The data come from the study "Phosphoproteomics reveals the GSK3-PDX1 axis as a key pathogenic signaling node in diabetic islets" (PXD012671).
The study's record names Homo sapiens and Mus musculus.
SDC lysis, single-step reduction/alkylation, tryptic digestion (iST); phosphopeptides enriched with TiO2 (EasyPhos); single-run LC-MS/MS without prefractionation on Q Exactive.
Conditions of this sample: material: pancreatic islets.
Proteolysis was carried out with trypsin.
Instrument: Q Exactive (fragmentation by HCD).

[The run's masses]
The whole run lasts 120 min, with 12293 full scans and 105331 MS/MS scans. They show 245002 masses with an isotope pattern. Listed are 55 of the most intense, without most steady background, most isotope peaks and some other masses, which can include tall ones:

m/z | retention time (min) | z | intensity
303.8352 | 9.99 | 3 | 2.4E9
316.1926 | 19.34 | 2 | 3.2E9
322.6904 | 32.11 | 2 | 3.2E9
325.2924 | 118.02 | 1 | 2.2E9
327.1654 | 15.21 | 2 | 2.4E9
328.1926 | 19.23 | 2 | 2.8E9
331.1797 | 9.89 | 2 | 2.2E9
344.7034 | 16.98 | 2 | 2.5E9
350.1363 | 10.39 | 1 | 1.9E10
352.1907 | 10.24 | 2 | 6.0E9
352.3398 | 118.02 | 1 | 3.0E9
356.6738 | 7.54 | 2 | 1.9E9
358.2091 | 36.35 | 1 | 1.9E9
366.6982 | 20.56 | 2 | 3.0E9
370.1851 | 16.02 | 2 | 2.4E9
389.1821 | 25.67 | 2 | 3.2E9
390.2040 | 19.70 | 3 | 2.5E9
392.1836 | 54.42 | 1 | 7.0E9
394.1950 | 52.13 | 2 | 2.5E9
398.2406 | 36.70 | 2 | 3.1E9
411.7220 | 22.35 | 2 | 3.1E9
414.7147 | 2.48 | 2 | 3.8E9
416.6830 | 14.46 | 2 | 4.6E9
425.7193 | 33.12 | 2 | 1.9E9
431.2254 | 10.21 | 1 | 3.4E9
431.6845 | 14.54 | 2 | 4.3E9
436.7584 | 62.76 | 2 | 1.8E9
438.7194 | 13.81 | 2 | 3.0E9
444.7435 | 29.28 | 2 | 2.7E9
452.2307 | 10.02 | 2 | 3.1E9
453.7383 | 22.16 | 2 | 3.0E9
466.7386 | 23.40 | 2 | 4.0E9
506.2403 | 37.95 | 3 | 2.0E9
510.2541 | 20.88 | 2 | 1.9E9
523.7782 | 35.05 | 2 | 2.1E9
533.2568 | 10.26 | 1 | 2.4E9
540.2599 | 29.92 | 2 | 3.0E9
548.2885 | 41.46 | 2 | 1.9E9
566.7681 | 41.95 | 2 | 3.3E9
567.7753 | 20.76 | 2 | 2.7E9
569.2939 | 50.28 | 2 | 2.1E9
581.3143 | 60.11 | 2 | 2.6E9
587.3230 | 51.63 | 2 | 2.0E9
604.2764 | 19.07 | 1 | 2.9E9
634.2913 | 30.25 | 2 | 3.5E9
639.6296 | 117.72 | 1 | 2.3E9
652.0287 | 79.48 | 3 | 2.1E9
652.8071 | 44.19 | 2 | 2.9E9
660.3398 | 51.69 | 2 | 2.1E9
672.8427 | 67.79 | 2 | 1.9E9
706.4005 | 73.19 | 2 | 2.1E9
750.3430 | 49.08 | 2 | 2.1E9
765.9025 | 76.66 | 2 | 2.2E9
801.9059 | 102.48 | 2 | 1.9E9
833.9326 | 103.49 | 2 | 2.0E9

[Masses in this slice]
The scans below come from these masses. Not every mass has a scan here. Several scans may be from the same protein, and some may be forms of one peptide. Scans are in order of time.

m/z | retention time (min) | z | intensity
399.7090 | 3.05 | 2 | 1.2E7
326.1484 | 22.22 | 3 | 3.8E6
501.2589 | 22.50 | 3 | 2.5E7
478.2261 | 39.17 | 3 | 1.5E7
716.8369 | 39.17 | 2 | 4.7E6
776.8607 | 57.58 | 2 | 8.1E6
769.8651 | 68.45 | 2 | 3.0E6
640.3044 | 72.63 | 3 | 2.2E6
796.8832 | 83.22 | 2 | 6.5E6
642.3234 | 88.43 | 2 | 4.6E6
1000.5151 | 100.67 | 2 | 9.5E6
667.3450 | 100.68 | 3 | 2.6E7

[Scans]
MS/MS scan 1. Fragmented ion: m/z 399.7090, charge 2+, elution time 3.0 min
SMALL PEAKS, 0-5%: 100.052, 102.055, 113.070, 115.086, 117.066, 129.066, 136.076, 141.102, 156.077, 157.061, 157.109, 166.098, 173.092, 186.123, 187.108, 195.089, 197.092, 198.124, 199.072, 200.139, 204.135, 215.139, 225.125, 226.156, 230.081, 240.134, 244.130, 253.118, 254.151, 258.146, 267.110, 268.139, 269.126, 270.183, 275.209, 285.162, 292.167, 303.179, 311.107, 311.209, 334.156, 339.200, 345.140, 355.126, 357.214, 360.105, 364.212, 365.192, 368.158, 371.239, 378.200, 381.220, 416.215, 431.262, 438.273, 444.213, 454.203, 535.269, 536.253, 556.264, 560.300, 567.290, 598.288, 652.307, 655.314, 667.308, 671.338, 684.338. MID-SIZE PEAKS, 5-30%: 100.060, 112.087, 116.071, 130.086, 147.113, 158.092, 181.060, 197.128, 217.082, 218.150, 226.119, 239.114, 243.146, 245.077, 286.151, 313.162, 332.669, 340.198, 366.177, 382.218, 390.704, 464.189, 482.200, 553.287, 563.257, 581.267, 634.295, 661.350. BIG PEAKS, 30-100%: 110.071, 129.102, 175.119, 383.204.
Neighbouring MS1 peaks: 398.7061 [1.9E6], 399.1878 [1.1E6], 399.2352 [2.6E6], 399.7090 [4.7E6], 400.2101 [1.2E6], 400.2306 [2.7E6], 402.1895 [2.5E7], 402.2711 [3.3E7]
Peak annotations: 147.113 [y1 +K], 218.150 [y2 +A], 431.262 [y4 +NV], 560.300 [y5 +E], 661.350 [y6 +T], 239.114 [b2 +HT], 368.158 [b3 +E], 482.200 [b4 +N], 581.267 [b5 +V], 652.307 [b6 +A], 129.102 [y1-H2O], 130.086 [y1-NH3], 200.139 [y2-H2O], 464.189 [b4-H2O], 563.257 [b5-H2O], 634.295 [b6-H2O], 454.203 [a4], 390.704 [precursor-H2O²⁺], 345.140 [TEN internal], 102.055 [Imm-E], 110.071 [Imm-H]
Best hit: HTENVAK [firm, 99%]
From: Transcriptional repressor CTCF (CTCF, P49711)

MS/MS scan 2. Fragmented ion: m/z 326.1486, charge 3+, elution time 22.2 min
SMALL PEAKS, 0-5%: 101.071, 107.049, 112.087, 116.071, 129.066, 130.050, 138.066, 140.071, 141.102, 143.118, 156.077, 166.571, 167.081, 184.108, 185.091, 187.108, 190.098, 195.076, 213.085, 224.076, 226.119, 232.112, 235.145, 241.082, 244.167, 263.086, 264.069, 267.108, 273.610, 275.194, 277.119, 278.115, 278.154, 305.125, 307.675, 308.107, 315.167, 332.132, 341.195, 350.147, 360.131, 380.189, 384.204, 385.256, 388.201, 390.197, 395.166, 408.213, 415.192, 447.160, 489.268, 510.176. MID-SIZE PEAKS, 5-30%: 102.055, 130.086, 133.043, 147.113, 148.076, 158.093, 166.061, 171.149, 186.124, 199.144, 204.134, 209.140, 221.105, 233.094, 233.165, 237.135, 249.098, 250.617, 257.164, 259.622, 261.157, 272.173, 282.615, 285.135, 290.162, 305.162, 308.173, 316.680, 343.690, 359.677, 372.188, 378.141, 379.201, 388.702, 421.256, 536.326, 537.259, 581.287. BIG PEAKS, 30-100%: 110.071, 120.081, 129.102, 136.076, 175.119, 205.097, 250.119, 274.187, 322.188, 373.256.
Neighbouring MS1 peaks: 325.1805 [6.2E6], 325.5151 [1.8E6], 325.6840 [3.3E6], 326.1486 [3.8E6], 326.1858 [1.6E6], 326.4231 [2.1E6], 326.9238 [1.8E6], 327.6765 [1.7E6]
Peak annotations: 175.119 [y1 +R], 322.188 [y2 +F], 421.256 [y3 +V], 581.287 [y4 +C(+57.02)], 359.677 [y5²⁺ +H], 158.093 [y1-NH3], 305.162 [y2-NH3], 415.192 [y6-H2O²⁺], 241.082 [b2-H2O], 378.141 [b3-H2O], 102.055 [a1], 110.071 [Imm-H], 112.087 [Imm-R-NH3], 120.081 [Imm-F], 133.043 [Imm-C(cam)]
Best hit: EEHC(+57.02)VFR [firm, 98%]
From: Kinesin-like protein KIF1A (KIF1A, Q12756)

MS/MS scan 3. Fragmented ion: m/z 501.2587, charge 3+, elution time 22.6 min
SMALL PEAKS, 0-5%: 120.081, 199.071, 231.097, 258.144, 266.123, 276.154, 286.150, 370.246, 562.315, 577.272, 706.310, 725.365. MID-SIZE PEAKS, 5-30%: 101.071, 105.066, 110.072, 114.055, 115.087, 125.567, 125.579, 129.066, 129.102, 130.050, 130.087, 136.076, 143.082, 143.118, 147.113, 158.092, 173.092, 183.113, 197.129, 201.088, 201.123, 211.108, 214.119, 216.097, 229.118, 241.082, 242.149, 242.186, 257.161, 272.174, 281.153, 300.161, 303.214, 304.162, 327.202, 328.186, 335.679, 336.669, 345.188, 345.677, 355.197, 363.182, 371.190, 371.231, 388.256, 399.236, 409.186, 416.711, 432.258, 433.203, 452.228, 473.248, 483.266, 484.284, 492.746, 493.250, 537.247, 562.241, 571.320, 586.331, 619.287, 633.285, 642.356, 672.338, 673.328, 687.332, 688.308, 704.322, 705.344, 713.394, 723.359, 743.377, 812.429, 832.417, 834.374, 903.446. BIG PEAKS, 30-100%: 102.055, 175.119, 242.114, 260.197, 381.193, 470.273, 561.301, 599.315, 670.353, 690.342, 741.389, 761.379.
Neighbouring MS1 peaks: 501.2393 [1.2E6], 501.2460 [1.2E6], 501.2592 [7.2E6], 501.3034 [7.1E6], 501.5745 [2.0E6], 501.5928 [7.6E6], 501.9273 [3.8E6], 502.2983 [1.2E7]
Peak annotations: 147.113 [y1 +K], 599.315 [y5], 300.161 [y5²⁺], 670.353 [y6 +A], 335.679 [y6²⁺], 561.301 [b5], 832.417 [b8 +DVG], 903.446 [b9 +A], 129.102 [y1-H2O], 130.087 [y1-NH3], 201.123 [y2-NH3], 120.081 [Imm-F], 136.076 [Imm-Y]
Best hit: YNLIGDVGAFYAAK [speculative, 15%]; alternatively AEEERGRLEGDLK [speculative, 15%]
The fragments do not clearly separate these candidates.
From: Leucine-rich repeat-containing protein 34 (Lrrc34, Q9DAM1, Mus musculus), if the peptide is right

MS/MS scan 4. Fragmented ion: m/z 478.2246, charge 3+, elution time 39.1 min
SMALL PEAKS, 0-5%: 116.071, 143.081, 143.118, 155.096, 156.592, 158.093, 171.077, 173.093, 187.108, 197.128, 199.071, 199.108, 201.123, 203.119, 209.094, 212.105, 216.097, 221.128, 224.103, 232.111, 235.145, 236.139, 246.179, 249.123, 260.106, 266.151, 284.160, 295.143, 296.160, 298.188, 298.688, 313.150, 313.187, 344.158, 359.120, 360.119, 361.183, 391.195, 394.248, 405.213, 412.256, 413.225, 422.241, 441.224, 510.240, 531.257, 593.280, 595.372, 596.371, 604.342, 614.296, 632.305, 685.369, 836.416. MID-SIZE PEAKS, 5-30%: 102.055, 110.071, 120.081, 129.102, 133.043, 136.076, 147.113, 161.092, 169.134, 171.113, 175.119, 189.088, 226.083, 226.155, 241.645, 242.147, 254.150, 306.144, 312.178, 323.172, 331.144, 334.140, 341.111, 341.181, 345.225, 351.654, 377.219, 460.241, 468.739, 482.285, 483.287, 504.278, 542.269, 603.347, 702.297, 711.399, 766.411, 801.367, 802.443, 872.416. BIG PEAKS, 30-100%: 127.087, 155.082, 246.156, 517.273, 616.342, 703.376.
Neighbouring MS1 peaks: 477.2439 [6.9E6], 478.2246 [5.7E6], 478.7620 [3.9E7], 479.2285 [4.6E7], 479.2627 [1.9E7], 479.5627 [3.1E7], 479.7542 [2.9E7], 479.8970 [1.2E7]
Peak annotations: 175.119 [y1 +R], 312.178 [y2 +H], 156.592 [y2²⁺], 441.224 [y3 +E], 542.269 [y4 +T], 702.297 [y5 +C(+57.02)], 351.654 [y5²⁺], 801.367 [y6 +V], 510.240 [y8²⁺ +FA], 199.108 [b2 +TP], 313.150 [b3 +N], 632.305 [b6 +TFA], 158.093 [y1-NH3], 295.143 [b3-H2O], 614.296 [b6-H2O], 171.113 [a2], 102.055 [Imm-E], 110.071 [Imm-H], 120.081 [Imm-F], 133.043 [Imm-C(cam)]
Best hit: TPNTFAVC(+57.02)TEHR [firm, 99%]
From: Kinesin-like protein KIF1A (KIF1A, Q12756)

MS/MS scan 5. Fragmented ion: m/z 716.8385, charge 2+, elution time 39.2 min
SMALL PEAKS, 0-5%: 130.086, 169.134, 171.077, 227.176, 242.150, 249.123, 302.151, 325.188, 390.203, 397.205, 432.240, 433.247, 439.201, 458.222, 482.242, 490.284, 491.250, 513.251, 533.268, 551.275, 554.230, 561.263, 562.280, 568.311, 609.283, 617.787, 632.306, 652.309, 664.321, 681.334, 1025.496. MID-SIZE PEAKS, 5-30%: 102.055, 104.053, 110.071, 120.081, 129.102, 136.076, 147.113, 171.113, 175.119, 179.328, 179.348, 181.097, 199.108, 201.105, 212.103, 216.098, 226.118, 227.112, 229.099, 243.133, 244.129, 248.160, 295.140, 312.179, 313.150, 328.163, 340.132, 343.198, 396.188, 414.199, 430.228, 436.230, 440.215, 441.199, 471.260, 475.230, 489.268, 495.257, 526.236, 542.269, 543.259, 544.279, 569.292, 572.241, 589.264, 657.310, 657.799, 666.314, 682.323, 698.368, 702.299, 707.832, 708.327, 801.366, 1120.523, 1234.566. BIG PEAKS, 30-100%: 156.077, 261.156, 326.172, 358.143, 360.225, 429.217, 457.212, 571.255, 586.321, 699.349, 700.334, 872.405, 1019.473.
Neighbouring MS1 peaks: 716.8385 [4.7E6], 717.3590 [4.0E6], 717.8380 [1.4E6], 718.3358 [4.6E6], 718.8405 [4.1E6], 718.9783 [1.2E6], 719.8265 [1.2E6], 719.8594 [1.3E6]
The same neutral mass as scan 4, in a different charge state and at about the same time. The peaks in common include scan 4's b2, b3, b6, y1, y2, y4, y5 and y6.
Peak annotations: 175.119 [y1 +R], 312.179 [y2 +H], 542.269 [y4 +TE], 702.299 [y5 +C(+57.02)], 801.366 [y6 +V], 872.405 [y7 +A], 1019.473 [y8 +F], 1120.523 [y9 +T], 1234.566 [y10 +N], 617.787 [y10²⁺], 666.314 [y11²⁺ +P], 199.108 [b2 +TP], 313.150 [b3 +N], 414.199 [b4 +T], 561.263 [b5 +F], 632.306 [b6 +A], 657.310 [y11-H2O²⁺], 657.799 [y11-NH3²⁺], 181.097 [b2-H2O], 295.140 [b3-H2O], 396.188 [b4-H2O], 543.259 [b5-H2O], 171.113 [a2], 707.832 [precursor-H2O²⁺], 708.327 [precursor-NH3²⁺], 102.055 [Imm-E], 110.071 [Imm-H], 120.081 [Imm-F]
Best hit: TPNTFAVC(+57.02)TEHR [firm, 99%]
From: Kinesin-like protein KIF1A (KIF1A, Q12756)

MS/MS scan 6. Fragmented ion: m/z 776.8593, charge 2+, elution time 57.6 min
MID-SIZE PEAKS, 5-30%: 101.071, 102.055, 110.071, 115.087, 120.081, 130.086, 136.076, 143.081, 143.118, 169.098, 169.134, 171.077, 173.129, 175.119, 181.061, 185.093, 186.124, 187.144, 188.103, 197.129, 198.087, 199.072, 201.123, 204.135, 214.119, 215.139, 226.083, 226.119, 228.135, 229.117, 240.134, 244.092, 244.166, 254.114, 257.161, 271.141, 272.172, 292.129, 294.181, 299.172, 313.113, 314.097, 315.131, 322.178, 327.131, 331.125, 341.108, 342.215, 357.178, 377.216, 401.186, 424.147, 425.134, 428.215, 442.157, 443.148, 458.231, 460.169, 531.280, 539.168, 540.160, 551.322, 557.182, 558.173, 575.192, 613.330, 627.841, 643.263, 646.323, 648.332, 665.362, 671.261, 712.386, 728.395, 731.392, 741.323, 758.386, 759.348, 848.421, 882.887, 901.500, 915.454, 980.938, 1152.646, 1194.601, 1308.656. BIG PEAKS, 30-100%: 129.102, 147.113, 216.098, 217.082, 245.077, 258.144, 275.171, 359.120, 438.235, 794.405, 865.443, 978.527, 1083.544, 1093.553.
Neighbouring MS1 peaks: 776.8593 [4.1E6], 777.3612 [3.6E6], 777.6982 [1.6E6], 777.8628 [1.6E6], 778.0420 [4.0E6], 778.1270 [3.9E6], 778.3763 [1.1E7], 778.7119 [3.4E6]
Peak annotations: 147.113 [y1 +K], 275.171 [y2 +Q], 438.235 [y3 +Y], 551.322 [y4 +L], 665.362 [y5 +N], 794.405 [y6 +E], 865.443 [y7 +A], 978.527 [y8 +I], 1093.553 [y9 +D], 1194.601 [y10 +T], 1308.656 [y11 +N], 245.077 [b2 +DE], 359.120 [b3 +N], 460.169 [b4 +T], 575.192 [b5 +D], 129.102 [y1-H2O], 130.086 [y1-NH3], 257.161 [y2-H2O], 258.144 [y2-NH3], 648.332 [y5-NH3], 848.421 [y7-NH3], 341.108 [b3-H2O], 442.157 [b4-H2O], 557.182 [b5-H2O], 558.173 [b5-NH3], 217.082 [a2], 331.125 [a3], 188.103 [NT-CO internal], 198.087 [NT-H2O internal], 201.123 [DI-CO internal], 216.098 [NT internal], 226.083 [EN-H2O internal], 228.135 [NL internal], 229.117 [DI internal], 244.092 [EN internal], 292.129 [YQ internal], 315.131 [AEN internal], 357.178 [ENL internal], 428.215 [IAEN internal], 101.071 [Imm-Q], 102.055 [Imm-E], 136.076 [Imm-Y]
Best hit: DENTDIAENLYQK [firm, 99%]
From: Glycoprotein-N-acetylgalactosamine 3-beta-galactosyltransferase 1 (C1GALT1, Q9NS00)

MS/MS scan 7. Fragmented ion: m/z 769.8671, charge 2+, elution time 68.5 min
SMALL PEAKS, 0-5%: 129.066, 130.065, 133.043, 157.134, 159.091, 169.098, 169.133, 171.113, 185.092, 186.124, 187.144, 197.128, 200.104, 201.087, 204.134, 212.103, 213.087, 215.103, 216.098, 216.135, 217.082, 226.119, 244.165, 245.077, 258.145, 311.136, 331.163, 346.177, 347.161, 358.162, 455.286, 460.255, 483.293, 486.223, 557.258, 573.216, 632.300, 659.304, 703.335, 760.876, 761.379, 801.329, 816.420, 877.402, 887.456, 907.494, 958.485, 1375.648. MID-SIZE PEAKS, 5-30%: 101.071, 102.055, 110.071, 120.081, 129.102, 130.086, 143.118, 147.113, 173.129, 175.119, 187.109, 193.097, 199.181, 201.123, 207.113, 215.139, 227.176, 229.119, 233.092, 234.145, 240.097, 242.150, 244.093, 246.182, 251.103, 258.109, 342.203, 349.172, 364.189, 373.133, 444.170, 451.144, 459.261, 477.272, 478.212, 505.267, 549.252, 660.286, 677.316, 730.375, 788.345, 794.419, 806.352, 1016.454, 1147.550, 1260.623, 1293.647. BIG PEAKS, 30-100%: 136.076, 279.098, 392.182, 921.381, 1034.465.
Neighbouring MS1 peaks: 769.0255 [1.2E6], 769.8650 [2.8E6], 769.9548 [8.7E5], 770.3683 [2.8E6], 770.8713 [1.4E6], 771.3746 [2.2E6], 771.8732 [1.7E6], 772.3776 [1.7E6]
Peak annotations: 147.113 [y1 +K], 234.145 [y2 +S], 349.172 [y3 +D], 478.212 [y4 +E], 549.252 [y5 +A], 677.316 [y6 +Q], 806.352 [y7 +E], 921.381 [y8 +D], 1034.465 [y9 +L], 1147.550 [y10 +I], 1260.623 [y11 +L], 1375.648 [y12 +D], 279.098 [b2 +YD], 392.182 [b3 +L], 505.267 [b4 +I], 129.102 [y1-H2O], 130.086 [y1-NH3], 216.135 [y2-H2O], 331.163 [y3-H2O], 659.304 [y6-H2O], 660.286 [y6-NH3], 788.345 [y7-H2O], 1016.454 [y9-H2O], 251.103 [a2], 364.189 [a3], 477.272 [a4], 199.181 [LI-CO internal], 200.104 [QA internal], 201.087 [AE internal], 201.123 [DL-CO internal], 217.082 [DE-CO internal], 227.176 [LI internal], 229.119 [DL internal], 240.097 [EQ-H2O internal], 245.077 [DE internal], 258.109 [EQ internal], 342.203 [DLI internal], 358.162 [LDE internal], 373.133 [DEQ internal], 444.170 [DEQA internal], 455.286 [DLIL internal], 486.223 [LDEQ internal], 101.071 [Imm-Q], 102.055 [Imm-E], 136.076 [Imm-Y]
Best hit: YDLILDEQAEDSK [firm, 99%]
From: Peptidyl-prolyl cis-trans isomerase-like 4 (PPIL4, Q8WUA2)

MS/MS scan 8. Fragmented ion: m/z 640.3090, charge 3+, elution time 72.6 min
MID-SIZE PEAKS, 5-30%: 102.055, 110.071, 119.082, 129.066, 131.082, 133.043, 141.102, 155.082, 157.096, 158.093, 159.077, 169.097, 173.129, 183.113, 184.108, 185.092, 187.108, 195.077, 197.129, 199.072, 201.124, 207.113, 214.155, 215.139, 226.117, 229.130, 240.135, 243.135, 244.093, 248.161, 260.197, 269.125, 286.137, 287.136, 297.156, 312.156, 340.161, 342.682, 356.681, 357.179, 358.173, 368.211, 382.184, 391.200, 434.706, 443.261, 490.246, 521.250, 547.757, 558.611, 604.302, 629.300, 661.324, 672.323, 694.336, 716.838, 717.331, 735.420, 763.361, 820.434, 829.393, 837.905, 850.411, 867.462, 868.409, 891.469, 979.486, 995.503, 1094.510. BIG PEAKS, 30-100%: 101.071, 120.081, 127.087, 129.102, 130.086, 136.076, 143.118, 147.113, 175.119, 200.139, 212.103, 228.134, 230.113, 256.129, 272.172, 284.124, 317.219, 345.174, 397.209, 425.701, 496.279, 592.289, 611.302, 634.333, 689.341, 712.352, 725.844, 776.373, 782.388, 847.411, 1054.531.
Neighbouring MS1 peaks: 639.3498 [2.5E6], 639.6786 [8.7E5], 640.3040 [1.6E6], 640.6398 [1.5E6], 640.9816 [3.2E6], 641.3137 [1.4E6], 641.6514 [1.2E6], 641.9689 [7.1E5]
Peak annotations: 175.119 [y1 +R], 521.250 [y4 +SVC(+57.02)], 592.289 [y5 +A], 689.341 [y6 +P], 345.174 [y6²⁺], 776.373 [y7 +S], 847.411 [y8 +A], 155.082 [b1 +(+57.02)-P], 284.124 [b2 +E], 397.209 [b3 +I], 496.279 [b4 +V], 611.302 [b5 +D], 712.352 [b6 +T], 158.093 [y1-NH3], 829.393 [y8-H2O], 694.336 [b6-H2O], 127.087 [a1], 256.129 [a2], 102.055 [Imm-E], 133.043 [Imm-C(cam)]
Best hit: (+57.02)-PEIVDTC(+57.02)SLASPASVC(+57.02)R [good, 90%]
From: Leukotriene A-4 hydrolase (LTA4H, P09960)

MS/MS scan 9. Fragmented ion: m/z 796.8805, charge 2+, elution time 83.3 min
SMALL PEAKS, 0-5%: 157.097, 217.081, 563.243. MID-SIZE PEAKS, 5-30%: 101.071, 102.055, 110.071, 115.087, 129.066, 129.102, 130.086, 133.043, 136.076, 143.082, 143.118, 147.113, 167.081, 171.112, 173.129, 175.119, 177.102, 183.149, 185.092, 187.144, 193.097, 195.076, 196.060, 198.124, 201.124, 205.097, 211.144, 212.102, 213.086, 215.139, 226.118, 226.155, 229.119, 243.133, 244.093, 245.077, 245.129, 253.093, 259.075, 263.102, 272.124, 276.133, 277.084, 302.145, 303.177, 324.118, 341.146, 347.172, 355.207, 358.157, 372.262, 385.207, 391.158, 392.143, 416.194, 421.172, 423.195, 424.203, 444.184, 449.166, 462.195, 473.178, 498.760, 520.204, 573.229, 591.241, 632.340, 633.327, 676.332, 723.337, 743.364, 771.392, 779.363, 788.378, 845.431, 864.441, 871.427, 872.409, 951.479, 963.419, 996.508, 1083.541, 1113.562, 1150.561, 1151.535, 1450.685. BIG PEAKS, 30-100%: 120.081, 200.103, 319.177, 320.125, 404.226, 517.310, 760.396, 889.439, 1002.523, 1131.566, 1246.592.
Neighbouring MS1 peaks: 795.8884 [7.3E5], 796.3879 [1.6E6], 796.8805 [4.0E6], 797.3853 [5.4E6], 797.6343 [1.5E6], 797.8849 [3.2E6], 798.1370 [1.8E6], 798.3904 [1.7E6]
Peak annotations: 175.119 [y1 +R], 303.177 [y2 +Q], 404.226 [y3 +T], 517.310 [y4 +L], 632.340 [y5 +D], 760.396 [y6 +Q], 889.439 [y7 +E], 1002.523 [y8 +I], 1131.566 [y9 +E], 1246.592 [y10 +D], 1450.685 [y12 +GF], 143.082 [b2 +AA], 200.103 [b3 +G], 347.172 [b4 +F], 462.195 [b5 +D], 591.241 [b6 +E], 743.364 [y6-NH3], 871.427 [y7-H2O], 872.409 [y7-NH3], 1113.562 [y9-H2O], 444.184 [b5-H2O], 573.229 [b6-H2O], 115.087 [a2], 319.177 [a4], 563.243 [a6], 129.066 [AG internal], 177.102 [GF-CO internal], 187.144 [LT-CO internal], 201.124 [DL-CO internal], 205.097 [GF internal], 215.139 [LT internal], 217.081 [DE-CO internal], 229.119 [DL internal], 243.133 [EI internal], 244.093 [QD internal], 245.077 [DE internal], 263.102 [FD internal], 276.133 [AGF internal], 320.125 [GFD internal], 391.158 [AGFD internal], 392.143 [FDE internal], 449.166 [GFDE internal], 101.071 [Imm-Q], 102.055 [Imm-E], 120.081 [Imm-F]
Best hit: AAGFDEIEQDLTQR [firm, 99%]
From: Antiviral innate immune response receptor RIG-I (RIGI, O95786)

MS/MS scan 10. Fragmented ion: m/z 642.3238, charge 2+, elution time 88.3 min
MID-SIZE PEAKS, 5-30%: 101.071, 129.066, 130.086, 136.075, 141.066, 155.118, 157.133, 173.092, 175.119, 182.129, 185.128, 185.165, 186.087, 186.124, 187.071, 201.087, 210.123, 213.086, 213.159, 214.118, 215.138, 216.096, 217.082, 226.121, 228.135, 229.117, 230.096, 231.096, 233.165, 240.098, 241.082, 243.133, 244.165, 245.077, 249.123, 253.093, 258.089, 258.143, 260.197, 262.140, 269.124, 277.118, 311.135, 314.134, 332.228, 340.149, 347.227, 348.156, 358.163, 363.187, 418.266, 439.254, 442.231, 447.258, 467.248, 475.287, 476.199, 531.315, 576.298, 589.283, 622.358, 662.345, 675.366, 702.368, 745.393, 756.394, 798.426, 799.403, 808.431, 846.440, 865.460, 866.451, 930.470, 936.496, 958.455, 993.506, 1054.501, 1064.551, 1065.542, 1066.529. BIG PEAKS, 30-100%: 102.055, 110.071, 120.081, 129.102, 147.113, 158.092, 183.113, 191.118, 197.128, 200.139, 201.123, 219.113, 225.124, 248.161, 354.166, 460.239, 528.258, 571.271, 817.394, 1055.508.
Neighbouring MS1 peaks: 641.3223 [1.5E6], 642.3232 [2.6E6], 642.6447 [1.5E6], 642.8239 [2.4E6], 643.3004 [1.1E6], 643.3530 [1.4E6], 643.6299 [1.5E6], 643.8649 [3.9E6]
Peak annotations: 147.113 [y1 +K], 262.140 [y2 +D], 363.187 [y3 +T], 460.239 [y4 +P], 589.283 [y5 +E], 702.368 [y6 +I], 817.394 [y7 +D], 930.470 [y8 +I], 243.133 [b2 +EI], 354.166 [b3 +E(-18.01)], 467.248 [b4 +I], 129.102 [y1-H2O], 130.086 [y1-NH3], 442.231 [y4-H2O], 571.271 [y5-H2O], 225.124 [b2-H2O], 102.055 [a1], 215.138 [a2], 439.254 [a4], 314.134 [PTD internal], 340.149 [E(-18.01)ID internal], 358.163 [DIE internal]
Best hit: EIE(-18.01)IDIEPTDK [good, 85%]
From: Ubiquitin-like protein NEDD8 (NEDD8, Q15843)

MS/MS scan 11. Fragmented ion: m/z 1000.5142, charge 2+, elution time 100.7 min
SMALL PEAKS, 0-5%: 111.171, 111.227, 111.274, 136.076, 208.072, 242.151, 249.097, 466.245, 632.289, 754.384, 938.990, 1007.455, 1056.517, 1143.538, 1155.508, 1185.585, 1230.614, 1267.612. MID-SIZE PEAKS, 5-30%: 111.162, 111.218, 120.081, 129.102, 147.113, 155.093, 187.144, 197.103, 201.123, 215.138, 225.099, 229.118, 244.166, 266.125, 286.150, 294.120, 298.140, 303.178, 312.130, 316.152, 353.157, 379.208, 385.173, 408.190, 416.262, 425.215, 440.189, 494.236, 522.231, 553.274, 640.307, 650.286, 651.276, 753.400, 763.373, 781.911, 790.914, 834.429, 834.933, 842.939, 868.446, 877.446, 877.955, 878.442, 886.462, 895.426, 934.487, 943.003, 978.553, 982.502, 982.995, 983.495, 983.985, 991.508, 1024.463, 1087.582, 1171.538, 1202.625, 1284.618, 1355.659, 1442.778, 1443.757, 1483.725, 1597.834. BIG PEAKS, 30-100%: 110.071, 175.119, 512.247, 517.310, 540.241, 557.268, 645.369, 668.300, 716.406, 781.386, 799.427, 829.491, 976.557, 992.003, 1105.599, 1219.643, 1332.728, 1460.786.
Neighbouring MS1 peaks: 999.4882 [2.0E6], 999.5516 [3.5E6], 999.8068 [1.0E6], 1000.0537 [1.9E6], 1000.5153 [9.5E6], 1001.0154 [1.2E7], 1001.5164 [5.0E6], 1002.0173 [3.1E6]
Peak annotations: 175.119 [y1 +R], 303.178 [y2 +Q], 416.262 [y3 +L], 517.310 [y4 +T], 645.369 [y5 +Q], 716.406 [y6 +A], 829.491 [y7 +L], 976.557 [y8 +F], 1105.599 [y9 +E], 1219.643 [y10 +N], 1332.728 [y11 +L], 1460.786 [y12 +Q], 1597.834 [y13 +H], 799.427 [y13²⁺], 842.939 [y14²⁺ +S], 886.462 [y15²⁺ +S], 943.003 [y16²⁺ +L], 229.118 [b2 +DL], 316.152 [b3 +S], 540.241 [b5 +SH], 668.300 [b6 +Q], 781.386 [b7 +L], 895.426 [b8 +N], 1024.463 [b9 +E], 1171.538 [b10 +F], 1284.618 [b11 +L], 1355.659 [b12 +A], 1483.725 [b13 +Q], 286.150 [y2-NH3], 1087.582 [y9-H2O], 1202.625 [y10-NH3], 1442.778 [y12-H2O], 1443.757 [y12-NH3], 790.914 [y13-NH3²⁺], 834.429 [y14-NH3²⁺], 877.446 [y15-H2O²⁺], 934.487 [y16-NH3²⁺], 298.140 [b3-H2O], 385.173 [b4-H2O], 522.231 [b5-H2O], 650.286 [b6-H2O], 651.276 [b6-NH3], 763.373 [b7-H2O], 201.123 [a2], 512.247 [a5], 640.307 [a6], 1143.538 [a10], 991.508 [precursor-H2O²⁺], 992.003 [precursor-NH3²⁺], 187.144 [TL-CO internal], 197.103 [SH-CO internal], 215.138 [TL internal], 225.099 [SH internal], 242.151 [QL internal], 266.125 [HQ internal], 294.120 [SSH-H2O internal], 312.130 [SSH internal], 353.157 [SHQ internal], 379.208 [HQL internal], 425.215 [LSSH internal], 440.189 [SSHQ internal], 110.071 [Imm-H], 120.081 [Imm-F], 834.933 [y14-NH3²⁺ iso1], 877.955 [y15-H2O²⁺ iso1]
Best hit: DLSSHQLNEFLAQTLQR [firm, 99%]
From: Leukotriene A-4 hydrolase (LTA4H, P09960)

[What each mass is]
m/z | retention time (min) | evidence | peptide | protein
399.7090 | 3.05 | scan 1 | HTENVAK | CTCF
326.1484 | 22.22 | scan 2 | EEHC(+57.02)VFR | KIF1A
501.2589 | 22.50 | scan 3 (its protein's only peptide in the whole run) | YNLIGDVGAFYAAK (only a guess) | Lrrc34, if the peptide is right (rests on one peptide)
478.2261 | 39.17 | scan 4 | TPNTFAVC(+57.02)TEHR | KIF1A
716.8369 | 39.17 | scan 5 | TPNTFAVC(+57.02)TEHR | KIF1A
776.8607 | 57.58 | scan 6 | DENTDIAENLYQK | C1GALT1
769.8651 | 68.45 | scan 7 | YDLILDEQAEDSK | PPIL4
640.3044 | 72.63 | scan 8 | (+57.02)-PEIVDTC(+57.02)SLASPASVC(+57.02)R | LTA4H
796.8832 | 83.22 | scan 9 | AAGFDEIEQDLTQR | RIGI
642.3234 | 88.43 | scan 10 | EIE(-18.01)IDIEPTDK | NEDD8
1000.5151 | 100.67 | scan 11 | DLSSHQLNEFLAQTLQR | LTA4H
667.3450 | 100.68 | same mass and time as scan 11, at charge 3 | DLSSHQLNEFLAQTLQR | LTA4H

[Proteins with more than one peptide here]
- Scans 2, 4 and 5: 2 peptides of Kinesin-like protein KIF1A (KIF1A, Q12756). These scans cover residues 538-544 and 1638-1649 of its 1690 residues.
- Scans 8 and 11: 2 peptides of Leukotriene A-4 hydrolase (LTA4H, P09960). These scans cover residues 2-18 and 494-510 of its 611 residues.